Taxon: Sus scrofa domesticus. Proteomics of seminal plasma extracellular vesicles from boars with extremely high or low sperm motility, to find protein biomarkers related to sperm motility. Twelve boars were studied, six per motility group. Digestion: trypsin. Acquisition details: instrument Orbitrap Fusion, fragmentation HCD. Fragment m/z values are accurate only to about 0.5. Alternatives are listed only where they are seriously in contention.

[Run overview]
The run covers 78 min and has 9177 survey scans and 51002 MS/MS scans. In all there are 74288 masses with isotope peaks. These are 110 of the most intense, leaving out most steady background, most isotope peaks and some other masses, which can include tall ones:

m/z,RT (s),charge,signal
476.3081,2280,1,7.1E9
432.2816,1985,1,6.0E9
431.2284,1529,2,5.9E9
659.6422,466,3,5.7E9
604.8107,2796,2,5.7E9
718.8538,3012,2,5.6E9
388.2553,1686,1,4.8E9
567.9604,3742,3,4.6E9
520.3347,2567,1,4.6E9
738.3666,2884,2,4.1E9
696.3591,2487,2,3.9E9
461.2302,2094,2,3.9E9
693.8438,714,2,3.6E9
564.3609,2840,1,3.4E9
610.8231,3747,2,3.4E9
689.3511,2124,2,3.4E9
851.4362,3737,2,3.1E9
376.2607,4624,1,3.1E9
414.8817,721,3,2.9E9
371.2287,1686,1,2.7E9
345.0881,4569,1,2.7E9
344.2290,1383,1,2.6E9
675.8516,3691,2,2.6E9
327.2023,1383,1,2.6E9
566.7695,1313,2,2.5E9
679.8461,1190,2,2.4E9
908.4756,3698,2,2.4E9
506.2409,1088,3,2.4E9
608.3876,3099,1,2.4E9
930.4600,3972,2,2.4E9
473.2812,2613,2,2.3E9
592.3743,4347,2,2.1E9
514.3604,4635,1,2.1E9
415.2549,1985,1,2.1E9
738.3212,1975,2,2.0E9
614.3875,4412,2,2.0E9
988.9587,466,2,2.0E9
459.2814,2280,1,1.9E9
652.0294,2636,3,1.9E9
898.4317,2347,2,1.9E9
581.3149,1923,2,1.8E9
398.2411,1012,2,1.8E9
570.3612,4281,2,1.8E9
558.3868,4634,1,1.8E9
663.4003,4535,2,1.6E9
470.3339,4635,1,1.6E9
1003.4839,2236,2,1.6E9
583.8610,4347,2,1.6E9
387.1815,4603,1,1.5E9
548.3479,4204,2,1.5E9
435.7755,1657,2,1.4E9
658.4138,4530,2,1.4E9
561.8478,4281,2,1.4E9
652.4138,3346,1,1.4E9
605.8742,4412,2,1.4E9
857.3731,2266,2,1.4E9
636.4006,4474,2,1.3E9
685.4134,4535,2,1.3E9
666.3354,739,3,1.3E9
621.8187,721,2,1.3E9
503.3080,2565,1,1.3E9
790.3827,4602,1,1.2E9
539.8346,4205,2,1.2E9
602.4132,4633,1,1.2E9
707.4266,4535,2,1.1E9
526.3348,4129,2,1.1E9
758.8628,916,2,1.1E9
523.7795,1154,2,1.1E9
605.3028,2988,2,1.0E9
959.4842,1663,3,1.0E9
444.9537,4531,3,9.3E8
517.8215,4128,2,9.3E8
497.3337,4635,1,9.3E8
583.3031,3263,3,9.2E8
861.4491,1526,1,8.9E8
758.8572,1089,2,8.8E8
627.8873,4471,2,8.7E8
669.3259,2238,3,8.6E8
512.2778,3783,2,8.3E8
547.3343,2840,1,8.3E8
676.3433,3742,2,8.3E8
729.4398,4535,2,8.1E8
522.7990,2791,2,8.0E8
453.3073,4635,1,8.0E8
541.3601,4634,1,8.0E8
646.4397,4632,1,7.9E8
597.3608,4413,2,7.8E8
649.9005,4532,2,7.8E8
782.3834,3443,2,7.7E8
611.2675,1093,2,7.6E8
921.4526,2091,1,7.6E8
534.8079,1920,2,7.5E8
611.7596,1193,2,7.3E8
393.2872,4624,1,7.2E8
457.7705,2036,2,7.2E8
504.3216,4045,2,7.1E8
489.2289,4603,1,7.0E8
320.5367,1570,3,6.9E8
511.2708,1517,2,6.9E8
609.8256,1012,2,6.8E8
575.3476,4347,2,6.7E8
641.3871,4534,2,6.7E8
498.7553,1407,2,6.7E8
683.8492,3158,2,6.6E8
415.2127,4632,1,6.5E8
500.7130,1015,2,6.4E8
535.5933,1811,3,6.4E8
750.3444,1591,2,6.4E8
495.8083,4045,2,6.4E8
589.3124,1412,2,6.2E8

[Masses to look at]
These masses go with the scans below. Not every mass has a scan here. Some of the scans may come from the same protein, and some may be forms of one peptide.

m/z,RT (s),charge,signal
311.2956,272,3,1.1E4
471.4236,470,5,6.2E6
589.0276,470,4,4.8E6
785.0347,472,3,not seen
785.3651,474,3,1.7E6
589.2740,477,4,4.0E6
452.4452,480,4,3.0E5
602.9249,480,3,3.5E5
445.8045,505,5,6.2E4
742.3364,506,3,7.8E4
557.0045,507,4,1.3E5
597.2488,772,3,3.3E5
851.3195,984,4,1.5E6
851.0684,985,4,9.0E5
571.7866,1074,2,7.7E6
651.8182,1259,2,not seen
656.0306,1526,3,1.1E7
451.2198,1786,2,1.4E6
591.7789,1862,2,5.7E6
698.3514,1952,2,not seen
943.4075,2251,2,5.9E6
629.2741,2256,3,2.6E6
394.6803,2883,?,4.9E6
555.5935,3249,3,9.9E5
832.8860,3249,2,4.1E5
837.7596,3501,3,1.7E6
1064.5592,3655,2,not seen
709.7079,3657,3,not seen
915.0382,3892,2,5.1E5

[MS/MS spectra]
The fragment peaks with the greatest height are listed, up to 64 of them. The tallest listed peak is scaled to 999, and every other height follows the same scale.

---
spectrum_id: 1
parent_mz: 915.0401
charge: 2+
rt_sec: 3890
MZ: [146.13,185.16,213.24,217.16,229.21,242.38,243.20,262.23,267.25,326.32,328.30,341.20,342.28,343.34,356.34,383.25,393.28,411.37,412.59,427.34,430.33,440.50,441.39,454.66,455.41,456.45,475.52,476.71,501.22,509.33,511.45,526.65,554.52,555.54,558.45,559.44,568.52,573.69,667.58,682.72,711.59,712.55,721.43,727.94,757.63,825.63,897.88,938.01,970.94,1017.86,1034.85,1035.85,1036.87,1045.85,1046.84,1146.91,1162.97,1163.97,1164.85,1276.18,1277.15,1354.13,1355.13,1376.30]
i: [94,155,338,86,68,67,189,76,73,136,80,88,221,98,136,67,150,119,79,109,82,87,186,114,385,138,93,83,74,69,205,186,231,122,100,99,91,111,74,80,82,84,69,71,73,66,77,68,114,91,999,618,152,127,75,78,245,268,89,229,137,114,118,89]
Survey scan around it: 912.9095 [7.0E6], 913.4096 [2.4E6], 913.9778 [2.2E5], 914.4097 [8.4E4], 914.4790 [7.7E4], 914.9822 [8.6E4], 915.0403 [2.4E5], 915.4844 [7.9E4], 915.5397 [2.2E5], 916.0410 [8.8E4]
Peak assignments: 511.45 is y4+ | 711.59 is y6+ | 1034.85 is y9+ | 1162.97 is y10+ | 213.24 is b2+ | 326.32 is b3+ | 455.41 is b4+ | 554.52 is b5+ | 667.58 is b6+ | 229.21 is y2-NH3+ | 356.34 is y3-H2O+ | 185.16 is a2+ | 427.34 is a4+ | 526.65 is a5+ | 456.45 is b4+ M+1 | 1035.85 is y9+ M+1
Peptide call: VLIEVLQPLIAEHQAR
Conf.: 0.99
Protein: Tryptophan--tRNA ligase, cytoplasmic (A0A8D0URJ8)

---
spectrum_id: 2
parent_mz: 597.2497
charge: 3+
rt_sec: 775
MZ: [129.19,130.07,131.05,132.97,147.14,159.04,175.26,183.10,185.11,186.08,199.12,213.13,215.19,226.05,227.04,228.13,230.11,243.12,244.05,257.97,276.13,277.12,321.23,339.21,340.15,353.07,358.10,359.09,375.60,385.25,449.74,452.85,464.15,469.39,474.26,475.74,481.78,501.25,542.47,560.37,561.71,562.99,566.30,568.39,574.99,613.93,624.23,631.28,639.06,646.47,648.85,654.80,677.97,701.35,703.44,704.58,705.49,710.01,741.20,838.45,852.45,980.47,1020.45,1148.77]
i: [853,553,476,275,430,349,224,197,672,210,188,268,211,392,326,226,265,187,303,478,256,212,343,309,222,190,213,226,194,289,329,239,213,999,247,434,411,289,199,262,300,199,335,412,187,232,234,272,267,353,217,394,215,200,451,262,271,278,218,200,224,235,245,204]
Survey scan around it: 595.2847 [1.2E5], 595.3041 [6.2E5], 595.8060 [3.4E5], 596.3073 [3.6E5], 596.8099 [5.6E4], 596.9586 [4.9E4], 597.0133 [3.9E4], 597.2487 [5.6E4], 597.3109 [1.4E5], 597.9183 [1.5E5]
Peak assignments: 147.14 is y1+ | 568.39 is y4+ | 705.49 is y5+ | 1020.45 is y8+ | 574.99 is y9++ | 654.80 is y10++ | 703.44 is y11++ | 469.39 is y11+++ | 560.37 is y14+++ | 385.25 is b4+ | 129.19 is y1-H2O+ | 243.12 is y2-H2O+ | 464.15 is b5-H2O+ | 624.23 is b6-H2O+ | 199.12 is a2+
Peptide call: [Gln->pyro-Glu]-QDGTPC[Carbamidomethyl]KDEAHC[Carbamidomethyl]FNK
Conf.: 0.99
Protein: ADAM metallopeptidase domain 30 (ADAM30, A0A8D1Z248)

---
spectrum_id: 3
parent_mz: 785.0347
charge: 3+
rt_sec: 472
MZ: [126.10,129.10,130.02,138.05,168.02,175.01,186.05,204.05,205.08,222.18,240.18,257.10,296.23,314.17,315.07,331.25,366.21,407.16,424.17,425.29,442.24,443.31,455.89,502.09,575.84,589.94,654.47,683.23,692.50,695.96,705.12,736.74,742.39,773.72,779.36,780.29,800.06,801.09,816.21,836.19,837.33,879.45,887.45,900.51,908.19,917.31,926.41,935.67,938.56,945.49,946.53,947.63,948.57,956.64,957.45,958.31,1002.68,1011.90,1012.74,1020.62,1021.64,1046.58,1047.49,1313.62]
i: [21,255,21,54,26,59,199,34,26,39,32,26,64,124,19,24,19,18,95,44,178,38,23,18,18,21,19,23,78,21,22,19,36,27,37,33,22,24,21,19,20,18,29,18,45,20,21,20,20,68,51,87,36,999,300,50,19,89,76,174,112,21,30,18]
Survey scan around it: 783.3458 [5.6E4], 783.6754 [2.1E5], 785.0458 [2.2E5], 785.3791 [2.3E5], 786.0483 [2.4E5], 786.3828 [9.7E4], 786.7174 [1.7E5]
Peak assignments: 175.01 is y1+ | 945.49 is y8+ | 1046.58 is y9+ | 926.41 is y16++ | 589.94 is b10++ | 240.18 is b2-H2O+ | 946.53 is y8+ M+1
Peptide call: KEEDSHTTLHETPTTGNHYR
Conf.: 0.90
Protein: Phospholipid phosphatase 1 (PLPP1, P60588)

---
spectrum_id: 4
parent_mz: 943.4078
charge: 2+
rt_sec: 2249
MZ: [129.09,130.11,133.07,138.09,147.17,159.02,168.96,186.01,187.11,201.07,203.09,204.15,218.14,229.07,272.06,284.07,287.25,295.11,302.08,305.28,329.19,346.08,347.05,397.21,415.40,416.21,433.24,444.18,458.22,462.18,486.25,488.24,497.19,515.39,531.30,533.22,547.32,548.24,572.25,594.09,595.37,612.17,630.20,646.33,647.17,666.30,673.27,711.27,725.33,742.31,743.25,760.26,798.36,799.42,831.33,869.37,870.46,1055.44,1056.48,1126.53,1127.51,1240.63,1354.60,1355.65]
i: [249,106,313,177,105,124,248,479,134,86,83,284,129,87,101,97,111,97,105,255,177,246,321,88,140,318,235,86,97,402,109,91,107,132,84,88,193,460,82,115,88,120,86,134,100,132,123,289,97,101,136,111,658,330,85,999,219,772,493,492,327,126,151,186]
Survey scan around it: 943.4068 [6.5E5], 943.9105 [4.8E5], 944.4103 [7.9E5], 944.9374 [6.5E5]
Peak assignments: 147.17 is y1+ | 204.15 is y2+ | 305.28 is y3+ | 433.24 is y4+ | 548.24 is y5+ | 711.27 is y6+ | 798.36 is y7+ | 869.37 is y8+ | 1055.44 is y9+ | 1126.53 is y10+ | 1354.60 is y12+ | 186.01 is b2+ | 346.08 is b3+ | 647.17 is b6+ | 760.26 is b7+ | 831.33 is b8+ | 129.09 is y1-H2O+ | 287.25 is y3-H2O+ | 416.21 is y4-NH3+ | 531.30 is y5-NH3+ | 168.96 is b2-NH3+ | 329.19 is b3-NH3+ | 630.20 is b6-NH3+ | 743.25 is b7-NH3+ | 742.31 is b7-H2O+ or y13++ | 159.02 is Imm-W | 799.42 is y7+ M+1 | 870.46 is y8+ M+1 | 1056.48 is y9+ M+1 | 1127.51 is y10+ M+1
Peptide call: GQC[Carbamidomethyl]GEN[Deamidated]LAWASYDQTGK
Conf.: 0.80
Close rivals: GQ[Deamidated]C[Carbamidomethyl]GENLAWASYDQTGK - 0.05
The doubt is over which residue is modified.
Protein: Golgi-associated plant pathogenesis-related protein 1 (GLIPR2, A0A5G2QSD6)

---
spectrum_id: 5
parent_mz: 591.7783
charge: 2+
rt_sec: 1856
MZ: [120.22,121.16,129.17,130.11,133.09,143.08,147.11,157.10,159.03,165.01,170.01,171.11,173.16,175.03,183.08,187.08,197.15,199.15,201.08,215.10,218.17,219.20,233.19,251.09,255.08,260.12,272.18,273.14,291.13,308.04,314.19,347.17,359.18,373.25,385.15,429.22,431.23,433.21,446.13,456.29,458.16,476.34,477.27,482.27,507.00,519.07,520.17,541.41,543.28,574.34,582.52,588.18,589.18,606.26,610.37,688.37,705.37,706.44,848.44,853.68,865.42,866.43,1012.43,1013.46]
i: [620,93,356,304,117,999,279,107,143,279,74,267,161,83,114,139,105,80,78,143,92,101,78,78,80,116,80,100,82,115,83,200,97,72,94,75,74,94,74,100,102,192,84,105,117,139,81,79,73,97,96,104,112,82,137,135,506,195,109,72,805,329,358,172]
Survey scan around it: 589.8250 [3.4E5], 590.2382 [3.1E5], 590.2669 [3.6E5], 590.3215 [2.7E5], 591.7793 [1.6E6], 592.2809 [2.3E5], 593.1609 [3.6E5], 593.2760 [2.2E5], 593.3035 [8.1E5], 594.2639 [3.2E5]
Peak assignments: 147.11 is y1+ | 260.12 is y2+ | 347.17 is y3+ | 476.34 is y4+ | 705.37 is y6+ | 865.42 is y7+ | 433.21 is y7++ | 1012.43 is y8+ | 507.00 is y8++ | 171.11 is b2+ | 129.17 is y1-H2O+ | 143.08 is a2+ | 574.34 is b5-H2O+ or y5-NH3+ | 120.22 is Imm-F | 477.27 is y4+ M+1 | 706.44 is y6+ M+1 | 866.43 is y7+ M+1 | 1013.46 is y8+ M+1
Peptide call: GLFC[Carbamidomethyl]NDESIK
Conf.: 0.99
Protein: Phospholipid phosphatase 1 (PLPP1, P60588)

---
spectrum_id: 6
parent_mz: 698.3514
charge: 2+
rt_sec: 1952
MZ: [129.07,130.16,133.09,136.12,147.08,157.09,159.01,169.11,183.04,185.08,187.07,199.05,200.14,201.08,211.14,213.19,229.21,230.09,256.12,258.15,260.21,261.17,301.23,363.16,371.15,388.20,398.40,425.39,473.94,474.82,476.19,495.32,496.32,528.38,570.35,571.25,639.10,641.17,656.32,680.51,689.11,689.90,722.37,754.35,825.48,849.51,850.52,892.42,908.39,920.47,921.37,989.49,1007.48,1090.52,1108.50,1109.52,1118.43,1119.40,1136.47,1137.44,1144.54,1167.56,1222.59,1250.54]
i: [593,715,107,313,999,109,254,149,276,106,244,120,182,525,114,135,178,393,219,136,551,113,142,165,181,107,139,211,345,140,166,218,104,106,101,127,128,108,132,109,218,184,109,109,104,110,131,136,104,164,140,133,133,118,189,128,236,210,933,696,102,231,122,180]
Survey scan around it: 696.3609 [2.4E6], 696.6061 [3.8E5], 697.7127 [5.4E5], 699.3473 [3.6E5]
Peak assignments: 147.08 is y1+ | 260.21 is y2+ | 476.19 is y4+ | 639.10 is y5+ | 825.48 is y6+ | 1167.56 is y9+ | 229.21 is b2+ | 571.25 is b5+ | 920.47 is b7+ | 1007.48 is b8+ | 1136.47 is b9+ | 129.07 is y1-H2O+ | 130.16 is y1-NH3+ | 211.14 is b2-H2O+ | 989.49 is b8-H2O+ | 1118.43 is b9-H2O+ | 201.08 is a2+ | 136.12 is Imm-Y | 159.01 is Imm-W | 1119.40 is b9-H2O+ M+1 | 1137.44 is b9+ M+1
Peptide call: EVADRWYSEIK
Conf.: 0.99
Protein: Golgi-associated plant pathogenesis-related protein 1 (GLIPR2, A0A5G2QSD6)

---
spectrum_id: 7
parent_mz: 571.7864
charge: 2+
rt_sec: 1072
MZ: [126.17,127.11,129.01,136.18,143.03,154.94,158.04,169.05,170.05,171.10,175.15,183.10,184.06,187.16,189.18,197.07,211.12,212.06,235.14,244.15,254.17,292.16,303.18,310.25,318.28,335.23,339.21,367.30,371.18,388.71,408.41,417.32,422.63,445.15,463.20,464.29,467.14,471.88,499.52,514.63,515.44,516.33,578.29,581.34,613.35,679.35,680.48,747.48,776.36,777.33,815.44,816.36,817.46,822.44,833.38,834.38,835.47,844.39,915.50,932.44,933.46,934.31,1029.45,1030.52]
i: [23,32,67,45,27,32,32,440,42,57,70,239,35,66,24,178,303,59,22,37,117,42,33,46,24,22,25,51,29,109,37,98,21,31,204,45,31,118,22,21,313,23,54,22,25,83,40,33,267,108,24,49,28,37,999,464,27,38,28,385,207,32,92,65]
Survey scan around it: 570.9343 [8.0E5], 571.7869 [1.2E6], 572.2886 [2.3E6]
Peak assignments: 175.15 is y1+ | 335.23 is y2+ | 463.20 is y3+ | 578.29 is y4+ | 679.35 is y5+ | 776.36 is y6+ | 388.71 is y6++ | 833.38 is y7+ | 417.32 is y7++ | 932.44 is y8+ | 1029.45 is y9+ | 515.44 is y9++ | 211.12 is b2+ | 310.25 is b3+ | 367.30 is b4+ | 464.29 is b5+ | 158.04 is y1-NH3+ | 445.15 is y3-H2O+ | 815.44 is y7-H2O+ | 816.36 is y7-NH3+ | 915.50 is y8-NH3+ | 292.16 is b3-H2O+ | 183.10 is a2+ | 339.21 is a4+ | 777.33 is y6+ M+1 | 817.46 is y7-NH3+ M+1 | 834.38 is y7+ M+1 | 933.46 is y8+ M+1 | 1030.52 is y9+ M+1
Peptide call: LPVGPTDQC[Carbamidomethyl]R
Conf.: 0.99
Protein: Peptidase S1 domain-containing protein (A0A4X1SN34)

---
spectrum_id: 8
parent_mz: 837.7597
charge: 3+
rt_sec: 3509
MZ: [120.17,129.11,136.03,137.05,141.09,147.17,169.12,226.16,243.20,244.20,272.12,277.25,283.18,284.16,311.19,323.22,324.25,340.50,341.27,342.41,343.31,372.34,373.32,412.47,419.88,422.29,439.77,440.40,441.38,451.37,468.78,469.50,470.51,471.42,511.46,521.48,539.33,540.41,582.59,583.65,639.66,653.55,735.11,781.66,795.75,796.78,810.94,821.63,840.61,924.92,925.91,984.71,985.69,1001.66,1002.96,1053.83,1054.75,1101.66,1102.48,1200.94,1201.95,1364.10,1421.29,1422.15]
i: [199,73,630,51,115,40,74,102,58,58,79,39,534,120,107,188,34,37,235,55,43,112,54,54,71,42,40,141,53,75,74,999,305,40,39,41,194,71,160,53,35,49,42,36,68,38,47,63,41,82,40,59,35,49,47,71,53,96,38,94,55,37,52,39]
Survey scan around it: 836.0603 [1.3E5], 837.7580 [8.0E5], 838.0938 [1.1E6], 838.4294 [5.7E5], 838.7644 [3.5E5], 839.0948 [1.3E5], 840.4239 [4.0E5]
Peak assignments: 147.17 is y1+ | 372.34 is y3+ | 469.50 is y4+ | 582.59 is y5+ | 341.27 is y6++ | 795.75 is y7+ | 924.92 is y8+ | 1053.83 is y9+ | 1200.94 is y10+ | 311.19 is b2+ | 283.18 is a2+ | 821.63 is a8+ | 120.17 is Imm-F | 136.03 is Imm-Y | 470.51 is y4+ M+1 | 583.65 is y5+ M+1 | 796.78 is y7+ M+1 | 925.91 is y8+ M+1 | 1054.75 is y9+ M+1 | 1201.95 is y10+ M+1
Peptide call: YFPAGN[Deamidated]VVNQGYFEENVLPPKK
Conf.: 0.35
Close rivals: YFPAGNVVN[Deamidated]QGYFEENVLPPKK - 0.30; YFPAGNVVNQGYFEEN[Deamidated]VLPPKK - 0.20; YFPAGNVVNQ[Deamidated]GYFEENVLPPKK - 0.05
The doubt is over which residue is modified.
Protein: Golgi-associated plant pathogenesis-related protein 1 (GLIPR2, A0A5G2QSD6)

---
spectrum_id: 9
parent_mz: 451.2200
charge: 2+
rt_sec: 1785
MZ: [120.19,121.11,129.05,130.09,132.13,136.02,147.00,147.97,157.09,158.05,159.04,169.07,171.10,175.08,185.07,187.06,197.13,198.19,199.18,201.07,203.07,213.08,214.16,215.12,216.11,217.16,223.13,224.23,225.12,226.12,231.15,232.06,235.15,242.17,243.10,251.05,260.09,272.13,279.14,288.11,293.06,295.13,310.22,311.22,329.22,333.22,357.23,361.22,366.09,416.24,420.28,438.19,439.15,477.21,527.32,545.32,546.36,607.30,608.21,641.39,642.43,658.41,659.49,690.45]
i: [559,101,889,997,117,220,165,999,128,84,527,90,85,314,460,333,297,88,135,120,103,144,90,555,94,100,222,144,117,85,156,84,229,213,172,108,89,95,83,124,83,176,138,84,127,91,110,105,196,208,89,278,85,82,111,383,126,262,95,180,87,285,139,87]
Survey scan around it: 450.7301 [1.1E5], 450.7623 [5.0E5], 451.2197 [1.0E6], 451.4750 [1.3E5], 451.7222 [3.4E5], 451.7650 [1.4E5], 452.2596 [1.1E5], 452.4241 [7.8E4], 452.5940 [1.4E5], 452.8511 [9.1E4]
Peak assignments: 147.97 is y1+ | 295.13 is y2+ | 242.17 is b2+ | 329.22 is b3+ | 607.30 is b5+ | 120.19 is Imm-F | 136.02 is Imm-Y | 608.21 is b5+ M+1
Peptide call: KLSYDFE
Conf.: 0.95
Protein: Tryptophan--tRNA ligase, cytoplasmic (A0A8D0URJ8)

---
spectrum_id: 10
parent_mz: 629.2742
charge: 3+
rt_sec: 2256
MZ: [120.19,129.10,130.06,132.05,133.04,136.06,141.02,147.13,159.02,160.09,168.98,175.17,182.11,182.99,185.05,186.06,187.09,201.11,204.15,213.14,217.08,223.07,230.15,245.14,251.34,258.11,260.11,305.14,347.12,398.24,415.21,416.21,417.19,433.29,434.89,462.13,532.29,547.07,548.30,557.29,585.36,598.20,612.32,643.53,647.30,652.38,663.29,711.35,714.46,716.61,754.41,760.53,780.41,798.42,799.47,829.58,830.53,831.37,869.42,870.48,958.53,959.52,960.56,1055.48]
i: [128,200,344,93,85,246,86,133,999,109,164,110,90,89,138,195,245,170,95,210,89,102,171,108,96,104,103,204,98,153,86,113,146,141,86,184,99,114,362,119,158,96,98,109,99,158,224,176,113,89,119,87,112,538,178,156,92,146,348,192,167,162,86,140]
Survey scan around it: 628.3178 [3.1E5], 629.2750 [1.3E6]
Peak assignments: 147.13 is y1+ | 204.15 is y2+ | 305.14 is y3+ | 433.29 is y4+ | 548.30 is y5+ | 711.35 is y6+ | 798.42 is y7+ | 869.42 is y8+ | 1055.48 is y9+ | 186.06 is b2+ | 532.29 is b5+ | 647.30 is b6+ | 831.37 is b8+ | 129.10 is y1-H2O+ | 130.06 is y1-NH3+ | 187.09 is y2-NH3+ | 415.21 is y4-H2O+ | 780.41 is y7-H2O+ | 416.21 is b8++ or y4-NH3+ | 136.06 is Imm-Y | 159.02 is Imm-W | 799.47 is y7+ M+1
Peptide call: GQC[Carbamidomethyl]GEN[Deamidated]LAWASYDQTGK
Conf.: 0.85
Close rivals: GQ[Deamidated]C[Carbamidomethyl]GENLAWASYDQTGK - 0.10
The doubt is over which residue is modified.
Protein: Golgi-associated plant pathogenesis-related protein 1 (GLIPR2, A0A5G2QSD6)

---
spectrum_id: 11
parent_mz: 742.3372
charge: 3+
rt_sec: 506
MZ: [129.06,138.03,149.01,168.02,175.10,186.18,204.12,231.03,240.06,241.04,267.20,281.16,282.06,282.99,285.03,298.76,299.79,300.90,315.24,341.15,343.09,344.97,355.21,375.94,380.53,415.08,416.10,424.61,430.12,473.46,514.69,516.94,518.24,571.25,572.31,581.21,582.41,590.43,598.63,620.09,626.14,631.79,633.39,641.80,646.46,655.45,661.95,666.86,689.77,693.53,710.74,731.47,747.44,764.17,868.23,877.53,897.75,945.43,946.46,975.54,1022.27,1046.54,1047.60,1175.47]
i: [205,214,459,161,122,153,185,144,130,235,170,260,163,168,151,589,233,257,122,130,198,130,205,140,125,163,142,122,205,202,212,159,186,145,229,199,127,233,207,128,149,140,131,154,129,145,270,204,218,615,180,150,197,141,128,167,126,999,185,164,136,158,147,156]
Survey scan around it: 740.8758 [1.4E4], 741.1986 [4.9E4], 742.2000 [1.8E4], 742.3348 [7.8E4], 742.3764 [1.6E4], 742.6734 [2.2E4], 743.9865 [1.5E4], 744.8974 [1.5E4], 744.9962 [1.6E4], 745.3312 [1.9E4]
Compared with scan 3, the neutral mass is about 128.09 Da lighter. Shared peaks include scan 3's y1+, y8+ and y9+.
Peak assignments: 175.10 is y1+ | 646.46 is y5+ | 747.44 is y6+ | 945.43 is y8+ | 473.46 is y8++ | 1046.54 is y9+ | 1175.47 is y10+ | 764.17 is y13++ | 590.43 is b10++ | 571.25 is y4-H2O+ | 572.31 is y4-NH3+ | 693.53 is y18-H2O+++ | 516.94 is b9-H2O++ | 946.46 is y8+ M+1
Peptide call: EEDSHTTLHETPTTGNHYR
Conf.: 0.99
Protein: Phospholipid phosphatase 1 (PLPP1, P60588)

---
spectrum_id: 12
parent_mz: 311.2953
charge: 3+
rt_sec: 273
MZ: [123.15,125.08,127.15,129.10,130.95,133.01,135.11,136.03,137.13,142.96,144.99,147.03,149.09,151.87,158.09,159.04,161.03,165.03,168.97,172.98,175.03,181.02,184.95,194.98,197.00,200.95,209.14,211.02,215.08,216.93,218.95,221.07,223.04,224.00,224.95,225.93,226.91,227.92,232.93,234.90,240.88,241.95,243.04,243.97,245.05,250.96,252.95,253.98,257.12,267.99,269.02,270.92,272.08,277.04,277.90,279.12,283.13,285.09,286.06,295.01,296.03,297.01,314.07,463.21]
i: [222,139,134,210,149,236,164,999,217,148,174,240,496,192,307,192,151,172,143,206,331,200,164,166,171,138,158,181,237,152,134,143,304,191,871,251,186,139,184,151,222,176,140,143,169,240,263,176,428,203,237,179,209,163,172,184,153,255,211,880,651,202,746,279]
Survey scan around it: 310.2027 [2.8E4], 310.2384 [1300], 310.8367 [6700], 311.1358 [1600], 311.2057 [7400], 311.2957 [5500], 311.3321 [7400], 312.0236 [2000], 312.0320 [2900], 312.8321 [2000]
Peak assignments: nothing assigned
Peptide call: no reliable match

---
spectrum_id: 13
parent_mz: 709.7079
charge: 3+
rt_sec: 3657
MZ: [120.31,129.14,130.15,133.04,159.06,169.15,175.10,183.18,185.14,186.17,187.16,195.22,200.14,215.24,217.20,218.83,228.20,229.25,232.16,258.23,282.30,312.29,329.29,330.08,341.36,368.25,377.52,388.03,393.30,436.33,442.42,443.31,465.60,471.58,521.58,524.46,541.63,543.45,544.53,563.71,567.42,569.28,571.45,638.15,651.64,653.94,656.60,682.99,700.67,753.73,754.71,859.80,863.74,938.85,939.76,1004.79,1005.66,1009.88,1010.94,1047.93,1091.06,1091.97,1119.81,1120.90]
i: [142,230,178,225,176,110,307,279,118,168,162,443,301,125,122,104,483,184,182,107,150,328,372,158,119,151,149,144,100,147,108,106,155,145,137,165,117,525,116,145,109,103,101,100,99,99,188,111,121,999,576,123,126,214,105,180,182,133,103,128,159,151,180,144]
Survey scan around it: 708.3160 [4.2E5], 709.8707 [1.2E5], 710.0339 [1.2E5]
Peak assignments: 175.10 is y1+ | 232.16 is y2+ | 329.29 is y3+ | 442.42 is y4+ | 543.45 is y5+ | 656.60 is y6+ | 753.73 is y7+ | 377.52 is y7++ | 228.20 is b2+ | 341.36 is b3+ | 215.24 is y2-NH3+ | 312.29 is y3-NH3+ | 200.14 is a2+ | 569.28 is b5+ or y12++ | 120.31 is Imm-F | 544.53 is y5+ M+1 | 754.71 is y7+ M+1
Peptide call: INIVENC[Carbamidomethyl]FGAAGQPLTIPGR
Conf.: 0.99
Protein: Pleckstrin homology domain-containing family F member 2 (PLEKHF2, A0A8D0UH33)

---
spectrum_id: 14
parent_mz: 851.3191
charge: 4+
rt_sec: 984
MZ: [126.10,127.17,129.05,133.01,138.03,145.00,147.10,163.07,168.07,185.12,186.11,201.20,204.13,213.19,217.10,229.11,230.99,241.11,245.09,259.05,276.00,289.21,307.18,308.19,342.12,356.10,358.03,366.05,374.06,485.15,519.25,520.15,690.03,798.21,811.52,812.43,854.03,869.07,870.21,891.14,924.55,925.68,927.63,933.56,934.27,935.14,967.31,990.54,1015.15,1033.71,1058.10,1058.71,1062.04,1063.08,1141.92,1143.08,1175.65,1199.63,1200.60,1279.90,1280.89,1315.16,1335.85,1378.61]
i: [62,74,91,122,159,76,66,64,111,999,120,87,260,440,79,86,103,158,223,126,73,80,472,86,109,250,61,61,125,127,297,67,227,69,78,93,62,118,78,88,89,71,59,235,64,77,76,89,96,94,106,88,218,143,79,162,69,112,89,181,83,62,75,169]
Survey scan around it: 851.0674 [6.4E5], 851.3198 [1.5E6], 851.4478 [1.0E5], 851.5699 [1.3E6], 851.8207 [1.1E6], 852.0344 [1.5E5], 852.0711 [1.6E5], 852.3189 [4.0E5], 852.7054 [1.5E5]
Peak assignments: 147.10 is y1+ | 307.18 is y2+ | 519.25 is y4+ | 967.31 is y7+ | 811.52 is y12++ | 869.07 is y13++ | 933.56 is y14++ | 1033.71 is y16++ | 1062.04 is y17++ | 1141.92 is y18++ | 1199.63 is y19++ | 1279.90 is y20++ | 213.19 is b2+ | 342.12 is b3+ | 891.14 is b15++ | 812.43 is b20+++ | 129.05 is y1-H2O+ | 289.21 is y2-H2O+ | 924.55 is y14-H2O++ | 185.12 is a2+ | 520.15 is y4+ M+1
Peptide call: IVEEDEEC[Carbamidomethyl]DC[Carbamidomethyl]GSIEDC[Carbamidomethyl]KNDHC[Carbamidomethyl]C[Carbamidomethyl]QPDC[Carbamidomethyl]K via the M+1 peak
Conf.: 0.98
Protein: ADAM metallopeptidase domain 30 (ADAM30, A0A8D1Z248)

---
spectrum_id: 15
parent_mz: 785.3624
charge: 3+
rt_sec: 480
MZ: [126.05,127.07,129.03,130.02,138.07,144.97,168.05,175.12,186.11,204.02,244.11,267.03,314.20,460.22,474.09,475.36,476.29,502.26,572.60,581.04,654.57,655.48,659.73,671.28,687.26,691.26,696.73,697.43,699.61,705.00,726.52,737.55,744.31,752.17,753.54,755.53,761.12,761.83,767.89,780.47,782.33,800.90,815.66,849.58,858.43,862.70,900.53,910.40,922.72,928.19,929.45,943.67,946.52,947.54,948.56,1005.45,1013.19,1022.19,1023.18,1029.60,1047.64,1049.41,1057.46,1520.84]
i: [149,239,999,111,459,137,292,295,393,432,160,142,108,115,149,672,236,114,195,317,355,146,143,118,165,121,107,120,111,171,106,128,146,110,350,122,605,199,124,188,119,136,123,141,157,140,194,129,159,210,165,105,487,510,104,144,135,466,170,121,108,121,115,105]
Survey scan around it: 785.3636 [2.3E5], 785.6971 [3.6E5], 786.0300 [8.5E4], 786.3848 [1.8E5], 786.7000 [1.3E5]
Peak assignments: 175.12 is y1+ | 475.36 is y3+ | 849.58 is y7+ | 946.52 is y8+ | 1047.64 is y9+ | 1049.41 is y18++ | 502.26 is b4+ | 726.52 is b6+ | 654.57 is b11++ | 753.54 is b13++ | 929.45 is y8-NH3+ | 1029.60 is y9-H2O+ | 755.53 is y13-H2O++ | 910.40 is b8-H2O+ | 581.04 is b10-H2O++ | 900.53 is a8+ | 705.00 is b12++ or y12-H2O++ | 476.29 is y3+ M+1
Peptide call: KEEDSHTTLHETPTTGN[Deamidated]HYR
Conf.: 0.85
Protein: Phospholipid phosphatase 1 (PLPP1, P60588)

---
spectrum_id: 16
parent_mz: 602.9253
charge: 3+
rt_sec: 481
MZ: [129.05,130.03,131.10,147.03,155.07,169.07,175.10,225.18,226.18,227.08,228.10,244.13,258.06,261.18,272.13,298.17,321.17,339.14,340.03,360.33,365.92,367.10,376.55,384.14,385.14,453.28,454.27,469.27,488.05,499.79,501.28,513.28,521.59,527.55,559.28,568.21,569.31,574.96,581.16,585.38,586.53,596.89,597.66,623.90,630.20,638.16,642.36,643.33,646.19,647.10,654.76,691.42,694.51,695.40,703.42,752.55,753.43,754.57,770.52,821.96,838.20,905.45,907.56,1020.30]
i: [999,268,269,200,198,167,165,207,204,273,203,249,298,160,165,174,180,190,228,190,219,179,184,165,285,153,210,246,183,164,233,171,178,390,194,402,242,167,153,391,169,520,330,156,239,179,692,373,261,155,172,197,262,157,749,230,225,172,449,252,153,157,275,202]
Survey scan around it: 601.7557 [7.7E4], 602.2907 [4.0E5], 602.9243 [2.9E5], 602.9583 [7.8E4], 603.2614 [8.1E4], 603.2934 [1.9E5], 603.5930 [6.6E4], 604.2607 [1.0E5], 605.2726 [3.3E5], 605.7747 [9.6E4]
Relative to scan 2, this peptide measures about 17.03 Da heavier. The peaks in common include scan 2's y1+, y4+, y8+, y9++, y10++ and y11++.
Peak assignments: 147.03 is y1+ | 261.18 is y2+ | 568.21 is y4+ | 905.45 is y7+ | 453.28 is y7++ | 1020.30 is y8+ | 574.96 is y9++ | 654.76 is y10++ | 703.42 is y11++ | 244.13 is b2+ | 129.05 is y1-H2O+ | 227.08 is b2-NH3+ | 384.14 is b4-H2O+ | 691.42 is b12-H2O++ | 821.96 is b14-H2O++ | 385.14 is b4-NH3+ or b7-H2O++ | 596.89 is prec-H2O+++
Peptide call: QDGTPC[Carbamidomethyl]KDEAHC[Carbamidomethyl]FNK
Conf.: 0.99
Protein: ADAM metallopeptidase domain 30 (ADAM30, A0A8D1Z248)

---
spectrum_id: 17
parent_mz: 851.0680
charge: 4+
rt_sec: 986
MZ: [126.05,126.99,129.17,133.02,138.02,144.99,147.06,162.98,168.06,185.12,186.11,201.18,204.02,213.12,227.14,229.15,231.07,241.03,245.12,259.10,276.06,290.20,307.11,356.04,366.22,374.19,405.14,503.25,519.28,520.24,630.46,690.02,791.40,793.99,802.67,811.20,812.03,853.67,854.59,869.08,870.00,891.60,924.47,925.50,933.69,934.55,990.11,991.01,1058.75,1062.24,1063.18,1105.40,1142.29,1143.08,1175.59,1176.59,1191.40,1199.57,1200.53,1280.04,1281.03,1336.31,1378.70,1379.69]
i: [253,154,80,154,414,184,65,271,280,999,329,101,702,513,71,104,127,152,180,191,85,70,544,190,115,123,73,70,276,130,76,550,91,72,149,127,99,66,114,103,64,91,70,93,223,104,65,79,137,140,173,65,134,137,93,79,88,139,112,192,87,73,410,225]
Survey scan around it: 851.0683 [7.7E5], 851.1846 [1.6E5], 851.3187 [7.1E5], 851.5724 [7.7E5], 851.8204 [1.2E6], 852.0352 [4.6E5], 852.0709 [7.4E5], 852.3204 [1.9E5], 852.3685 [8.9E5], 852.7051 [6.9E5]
Peak assignments: 147.06 is y1+ | 307.11 is y2+ | 519.28 is y4+ | 811.20 is y12++ | 869.08 is y13++ | 990.11 is y15++ | 1062.24 is y17++ | 1142.29 is y18++ | 1199.57 is y19++ | 853.67 is y20+++ | 213.12 is b2+ | 1336.31 is b11+ | 129.17 is y1-H2O+ | 290.20 is y2-NH3+ | 405.14 is y3-NH3+ | 924.47 is y14-H2O++ | 185.12 is a2+ | 933.69 is y14++ or y22-H2O+++ | 520.24 is y4+ M+1
Peptide call: IVEEDEEC[Carbamidomethyl]DC[Carbamidomethyl]GSIEDC[Carbamidomethyl]KNDHC[Carbamidomethyl]C[Carbamidomethyl]QPDC[Carbamidomethyl]K
Conf.: 0.99
Protein: ADAM metallopeptidase domain 30 (ADAM30, A0A8D1Z248)

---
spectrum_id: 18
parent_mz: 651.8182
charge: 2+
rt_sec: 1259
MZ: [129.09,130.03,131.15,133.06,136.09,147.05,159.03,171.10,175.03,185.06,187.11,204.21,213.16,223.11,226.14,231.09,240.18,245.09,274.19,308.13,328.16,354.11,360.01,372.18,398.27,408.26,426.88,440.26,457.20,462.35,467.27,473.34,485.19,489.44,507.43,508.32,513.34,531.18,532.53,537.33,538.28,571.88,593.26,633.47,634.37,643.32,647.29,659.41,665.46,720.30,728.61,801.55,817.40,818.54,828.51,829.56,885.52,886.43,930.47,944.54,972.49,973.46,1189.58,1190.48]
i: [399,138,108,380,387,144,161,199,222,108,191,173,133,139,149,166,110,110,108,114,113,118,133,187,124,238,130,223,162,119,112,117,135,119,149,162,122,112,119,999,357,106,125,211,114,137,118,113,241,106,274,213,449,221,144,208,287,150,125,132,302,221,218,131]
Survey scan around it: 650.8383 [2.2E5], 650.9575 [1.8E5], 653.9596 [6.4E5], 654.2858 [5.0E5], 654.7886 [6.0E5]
Peak assignments: nothing assigned
Peptide call: not identified

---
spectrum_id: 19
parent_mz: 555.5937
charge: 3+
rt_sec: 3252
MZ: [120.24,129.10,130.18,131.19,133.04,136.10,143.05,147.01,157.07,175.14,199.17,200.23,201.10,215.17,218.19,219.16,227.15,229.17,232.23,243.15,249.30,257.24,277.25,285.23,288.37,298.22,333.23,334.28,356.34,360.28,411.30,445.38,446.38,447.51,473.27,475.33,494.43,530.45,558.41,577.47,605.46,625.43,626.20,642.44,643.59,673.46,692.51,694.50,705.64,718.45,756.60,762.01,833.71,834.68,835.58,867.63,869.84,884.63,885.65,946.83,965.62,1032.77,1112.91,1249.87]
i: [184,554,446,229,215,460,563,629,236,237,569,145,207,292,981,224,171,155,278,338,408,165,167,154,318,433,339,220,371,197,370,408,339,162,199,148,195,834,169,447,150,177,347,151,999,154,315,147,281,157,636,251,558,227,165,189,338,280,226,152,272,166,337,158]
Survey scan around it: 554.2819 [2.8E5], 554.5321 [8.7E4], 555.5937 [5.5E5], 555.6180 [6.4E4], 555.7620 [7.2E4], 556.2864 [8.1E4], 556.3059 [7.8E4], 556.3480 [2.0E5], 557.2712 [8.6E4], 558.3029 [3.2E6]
Peak assignments: 147.01 is y1+ | 218.19 is y2+ | 333.23 is y3+ | 577.47 is y5+ | 692.51 is y6+ | 965.62 is y8+ | 625.43 is y10++ | 705.64 is y11++ | 762.01 is y12++ | 143.05 is b2+ | 277.25 is b5++ | 129.10 is y1-H2O+ | 201.10 is y2-NH3+ | 120.24 is Imm-F
Peptide call: AALC[Carbamidomethyl]HFC[Carbamidomethyl]IDMLN[Deamidated]AK
Conf.: 0.98
Protein: NSF attachment protein alpha (A0A4X1W1Q4)

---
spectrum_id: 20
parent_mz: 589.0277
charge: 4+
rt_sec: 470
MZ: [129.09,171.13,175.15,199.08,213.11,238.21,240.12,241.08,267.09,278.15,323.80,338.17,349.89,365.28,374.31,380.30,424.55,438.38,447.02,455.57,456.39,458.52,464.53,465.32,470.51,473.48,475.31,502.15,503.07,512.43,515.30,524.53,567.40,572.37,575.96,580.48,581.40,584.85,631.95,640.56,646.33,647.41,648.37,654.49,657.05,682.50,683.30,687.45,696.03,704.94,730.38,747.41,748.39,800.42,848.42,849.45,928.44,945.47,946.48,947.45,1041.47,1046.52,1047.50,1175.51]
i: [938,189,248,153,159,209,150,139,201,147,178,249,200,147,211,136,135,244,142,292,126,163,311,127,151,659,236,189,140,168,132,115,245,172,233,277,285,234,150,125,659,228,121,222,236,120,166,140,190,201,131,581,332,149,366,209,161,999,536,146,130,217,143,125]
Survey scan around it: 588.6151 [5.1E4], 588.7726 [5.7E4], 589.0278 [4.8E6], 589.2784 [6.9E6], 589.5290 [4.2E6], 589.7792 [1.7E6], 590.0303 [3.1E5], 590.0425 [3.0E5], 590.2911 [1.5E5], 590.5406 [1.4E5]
Same neutral mass as scan 3, at another charge and at about the same time. Shared peaks include that scan's y1+, y8+ and y9+.
Peak assignments: 175.15 is y1+ | 338.17 is y2+ | 475.31 is y3+ | 238.21 is y3++ | 646.33 is y5+ | 323.80 is y5++ | 747.41 is y6+ | 374.31 is y6++ | 848.42 is y7+ | 945.47 is y8+ | 473.48 is y8++ | 1046.52 is y9+ | 1175.51 is y10+ | 657.05 is y11++ | 502.15 is b4+ | 928.44 is b8+ | 1041.47 is b9+ | 654.49 is b11++ | 730.38 is y6-NH3+ | 240.12 is b2-H2O+ | 696.03 is b12-H2O++ | 584.85 is prec-H2O++++ | 647.41 is y5+ M+1 | 748.39 is y6+ M+1 | 849.45 is y7+ M+1 | 946.48 is y8+ M+1 | 1047.50 is y9+ M+1
Peptide call: KEEDSHTTLHETPTTGNHYR
Conf.: 0.99
Protein: Phospholipid phosphatase 1 (PLPP1, P60588)

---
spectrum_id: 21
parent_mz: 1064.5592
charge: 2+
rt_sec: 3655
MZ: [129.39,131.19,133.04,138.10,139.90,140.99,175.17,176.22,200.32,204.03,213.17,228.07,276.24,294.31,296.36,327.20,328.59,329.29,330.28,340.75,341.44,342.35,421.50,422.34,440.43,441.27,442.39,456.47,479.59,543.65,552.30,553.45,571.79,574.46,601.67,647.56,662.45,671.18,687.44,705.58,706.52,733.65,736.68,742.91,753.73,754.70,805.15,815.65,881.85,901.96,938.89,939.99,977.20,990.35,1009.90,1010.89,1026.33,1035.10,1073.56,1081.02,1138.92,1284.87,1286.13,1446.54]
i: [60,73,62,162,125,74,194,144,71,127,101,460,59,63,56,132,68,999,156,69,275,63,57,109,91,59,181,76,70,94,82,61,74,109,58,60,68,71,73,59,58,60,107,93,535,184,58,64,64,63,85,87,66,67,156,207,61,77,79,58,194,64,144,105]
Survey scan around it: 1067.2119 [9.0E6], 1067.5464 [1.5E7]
Peak assignments: 175.17 is y1+ | 329.29 is y3+ | 442.39 is y4+ | 543.65 is y5+ | 753.73 is y7+ | 881.85 is y8+ | 938.89 is y9+ | 1009.90 is y10+ | 1284.87 is y13+ | 228.07 is b2+ | 341.44 is b3+ | 440.43 is b4+ | 736.68 is y7-NH3+ | 422.34 is b4-H2O+ | 552.30 is b5-NH3+ | 200.32 is a2+ | 815.65 is a7+ | 754.70 is y7+ M+1
Peptide call: INIVENC[Carbamidomethyl]FGAAGQPLTIPGR via the M+1 peak
Conf.: 0.99
Protein: Pleckstrin homology domain-containing family F member 2 (PLEKHF2, A0A8D0UH33)

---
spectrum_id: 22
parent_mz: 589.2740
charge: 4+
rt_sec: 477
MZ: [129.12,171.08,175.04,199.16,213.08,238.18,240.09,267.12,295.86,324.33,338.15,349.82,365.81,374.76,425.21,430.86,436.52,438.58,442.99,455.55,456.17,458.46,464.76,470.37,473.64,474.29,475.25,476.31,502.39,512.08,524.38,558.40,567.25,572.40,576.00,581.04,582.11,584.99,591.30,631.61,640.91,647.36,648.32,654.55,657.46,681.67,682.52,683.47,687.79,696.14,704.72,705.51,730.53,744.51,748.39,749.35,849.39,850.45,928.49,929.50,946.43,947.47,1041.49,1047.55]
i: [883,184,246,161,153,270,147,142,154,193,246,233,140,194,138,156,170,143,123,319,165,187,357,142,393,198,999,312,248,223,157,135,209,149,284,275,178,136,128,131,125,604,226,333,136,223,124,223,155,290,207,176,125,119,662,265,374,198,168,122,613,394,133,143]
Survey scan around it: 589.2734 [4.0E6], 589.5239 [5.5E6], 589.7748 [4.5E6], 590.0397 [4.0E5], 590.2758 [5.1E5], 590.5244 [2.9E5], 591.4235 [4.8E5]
The same neutral mass as scan 15, at another charge and at about the same time. The peaks in common include that scan's b11++, y1+, y3+, y7+, y8+ and y9+.
Peak assignments: 175.04 is y1+ | 338.15 is y2+ | 475.25 is y3+ | 238.18 is y3++ | 647.36 is y5+ | 324.33 is y5++ | 748.39 is y6+ | 374.76 is y6++ | 849.39 is y7+ | 425.21 is y7++ | 946.43 is y8+ | 473.64 is y8++ | 1047.55 is y9+ | 524.38 is y9++ | 657.46 is y11++ | 464.76 is b8++ | 1041.49 is b9+ | 654.55 is b11++ | 744.51 is b13-H2O++ | 928.49 is b8+ or y8-H2O+ | 584.99 is prec-H2O++++ | 476.31 is y3+ M+1 | 648.32 is y5+ M+1 | 749.35 is y6+ M+1 | 850.45 is y7+ M+1 | 947.47 is y8+ M+1
Peptide call: KEEDSHTTLHETPTTGN[Deamidated]HYR
Conf.: 0.98
Protein: Phospholipid phosphatase 1 (PLPP1, P60588)

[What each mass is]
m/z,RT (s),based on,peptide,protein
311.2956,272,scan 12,unknown,-
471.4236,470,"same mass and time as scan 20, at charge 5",KEEDSHTTLHETPTTGNHYR,PLPP1
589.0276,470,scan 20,KEEDSHTTLHETPTTGNHYR,PLPP1
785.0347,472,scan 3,KEEDSHTTLHETPTTGNHYR,PLPP1
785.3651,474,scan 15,KEEDSHTTLHETPTTGN[Deamidated]HYR,PLPP1
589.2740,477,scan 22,KEEDSHTTLHETPTTGN[Deamidated]HYR,PLPP1
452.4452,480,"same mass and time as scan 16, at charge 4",QDGTPC[Carbamidomethyl]KDEAHC[Carbamidomethyl]FNK,ADAM30
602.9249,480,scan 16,QDGTPC[Carbamidomethyl]KDEAHC[Carbamidomethyl]FNK,ADAM30
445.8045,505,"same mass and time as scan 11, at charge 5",EEDSHTTLHETPTTGNHYR,PLPP1
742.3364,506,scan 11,EEDSHTTLHETPTTGNHYR,PLPP1
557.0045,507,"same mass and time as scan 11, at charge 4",EEDSHTTLHETPTTGNHYR,PLPP1
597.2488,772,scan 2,[Gln->pyro-Glu]-QDGTPC[Carbamidomethyl]KDEAHC[Carbamidomethyl]FNK,ADAM30
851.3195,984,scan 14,IVEEDEEC[Carbamidomethyl]DC[Carbamidomethyl]GSIEDC[Carbamidomethyl]KNDHC[Carbamidomethyl]C[Carbamidomethyl]QPDC[Carbamidomethyl]K via the M+1 peak,ADAM30
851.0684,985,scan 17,IVEEDEEC[Carbamidomethyl]DC[Carbamidomethyl]GSIEDC[Carbamidomethyl]KNDHC[Carbamidomethyl]C[Carbamidomethyl]QPDC[Carbamidomethyl]K,ADAM30
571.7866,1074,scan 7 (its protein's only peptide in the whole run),LPVGPTDQC[Carbamidomethyl]R,Peptidase S1 domain-containing protein (A0A4X1SN34) (rests on one peptide)
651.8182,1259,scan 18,unknown,-
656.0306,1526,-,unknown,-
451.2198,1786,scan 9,KLSYDFE,"Tryptophan--tRNA ligase, cytoplasmic (A0A8D0URJ8)"
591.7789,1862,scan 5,GLFC[Carbamidomethyl]NDESIK,PLPP1
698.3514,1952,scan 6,EVADRWYSEIK,GLIPR2
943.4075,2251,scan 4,GQC[Carbamidomethyl]GEN[Deamidated]LAWASYDQTGK (site uncertain),GLIPR2
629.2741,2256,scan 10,GQC[Carbamidomethyl]GEN[Deamidated]LAWASYDQTGK (site uncertain),GLIPR2
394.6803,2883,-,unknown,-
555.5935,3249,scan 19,AALC[Carbamidomethyl]HFC[Carbamidomethyl]IDMLN[Deamidated]AK,NSF attachment protein alpha (A0A4X1W1Q4)
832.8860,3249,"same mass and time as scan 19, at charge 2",AALC[Carbamidomethyl]HFC[Carbamidomethyl]IDMLN[Deamidated]AK,NSF attachment protein alpha (A0A4X1W1Q4)
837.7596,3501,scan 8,YFPAGN[Deamidated]VVNQGYFEENVLPPKK (site uncertain),GLIPR2
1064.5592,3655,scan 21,INIVENC[Carbamidomethyl]FGAAGQPLTIPGR via the M+1 peak,PLEKHF2
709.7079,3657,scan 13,INIVENC[Carbamidomethyl]FGAAGQPLTIPGR,PLEKHF2
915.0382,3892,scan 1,VLIEVLQPLIAEHQAR,"Tryptophan--tRNA ligase, cytoplasmic (A0A8D0URJ8)"

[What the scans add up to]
- Scans 1 and 9: 2 peptides of Tryptophan--tRNA ligase, cytoplasmic (A0A8D0URJ8). These scans cover residues 470-485 and 502-508 of its 508 residues.
- Scans 2, 14, 16 and 17: 2 peptides of ADAM metallopeptidase domain 30 (ADAM30, A0A8D1Z248). These scans cover residues 408-434 and 486-500 of its 727 residues.
- Scans 3, 5, 11, 15, 20 and 22: 3 peptides of Phospholipid phosphatase 1 (PLPP1, P60588). These scans cover residues 37-46 and 261-280 of its 285 residues.
- Scans 4, 6, 8 and 10: 3 peptides of Golgi-associated plant pathogenesis-related protein 1 (GLIPR2, A0A5G2QSD6). These scans cover residues 110-137 and 182-203 of its 203 residues.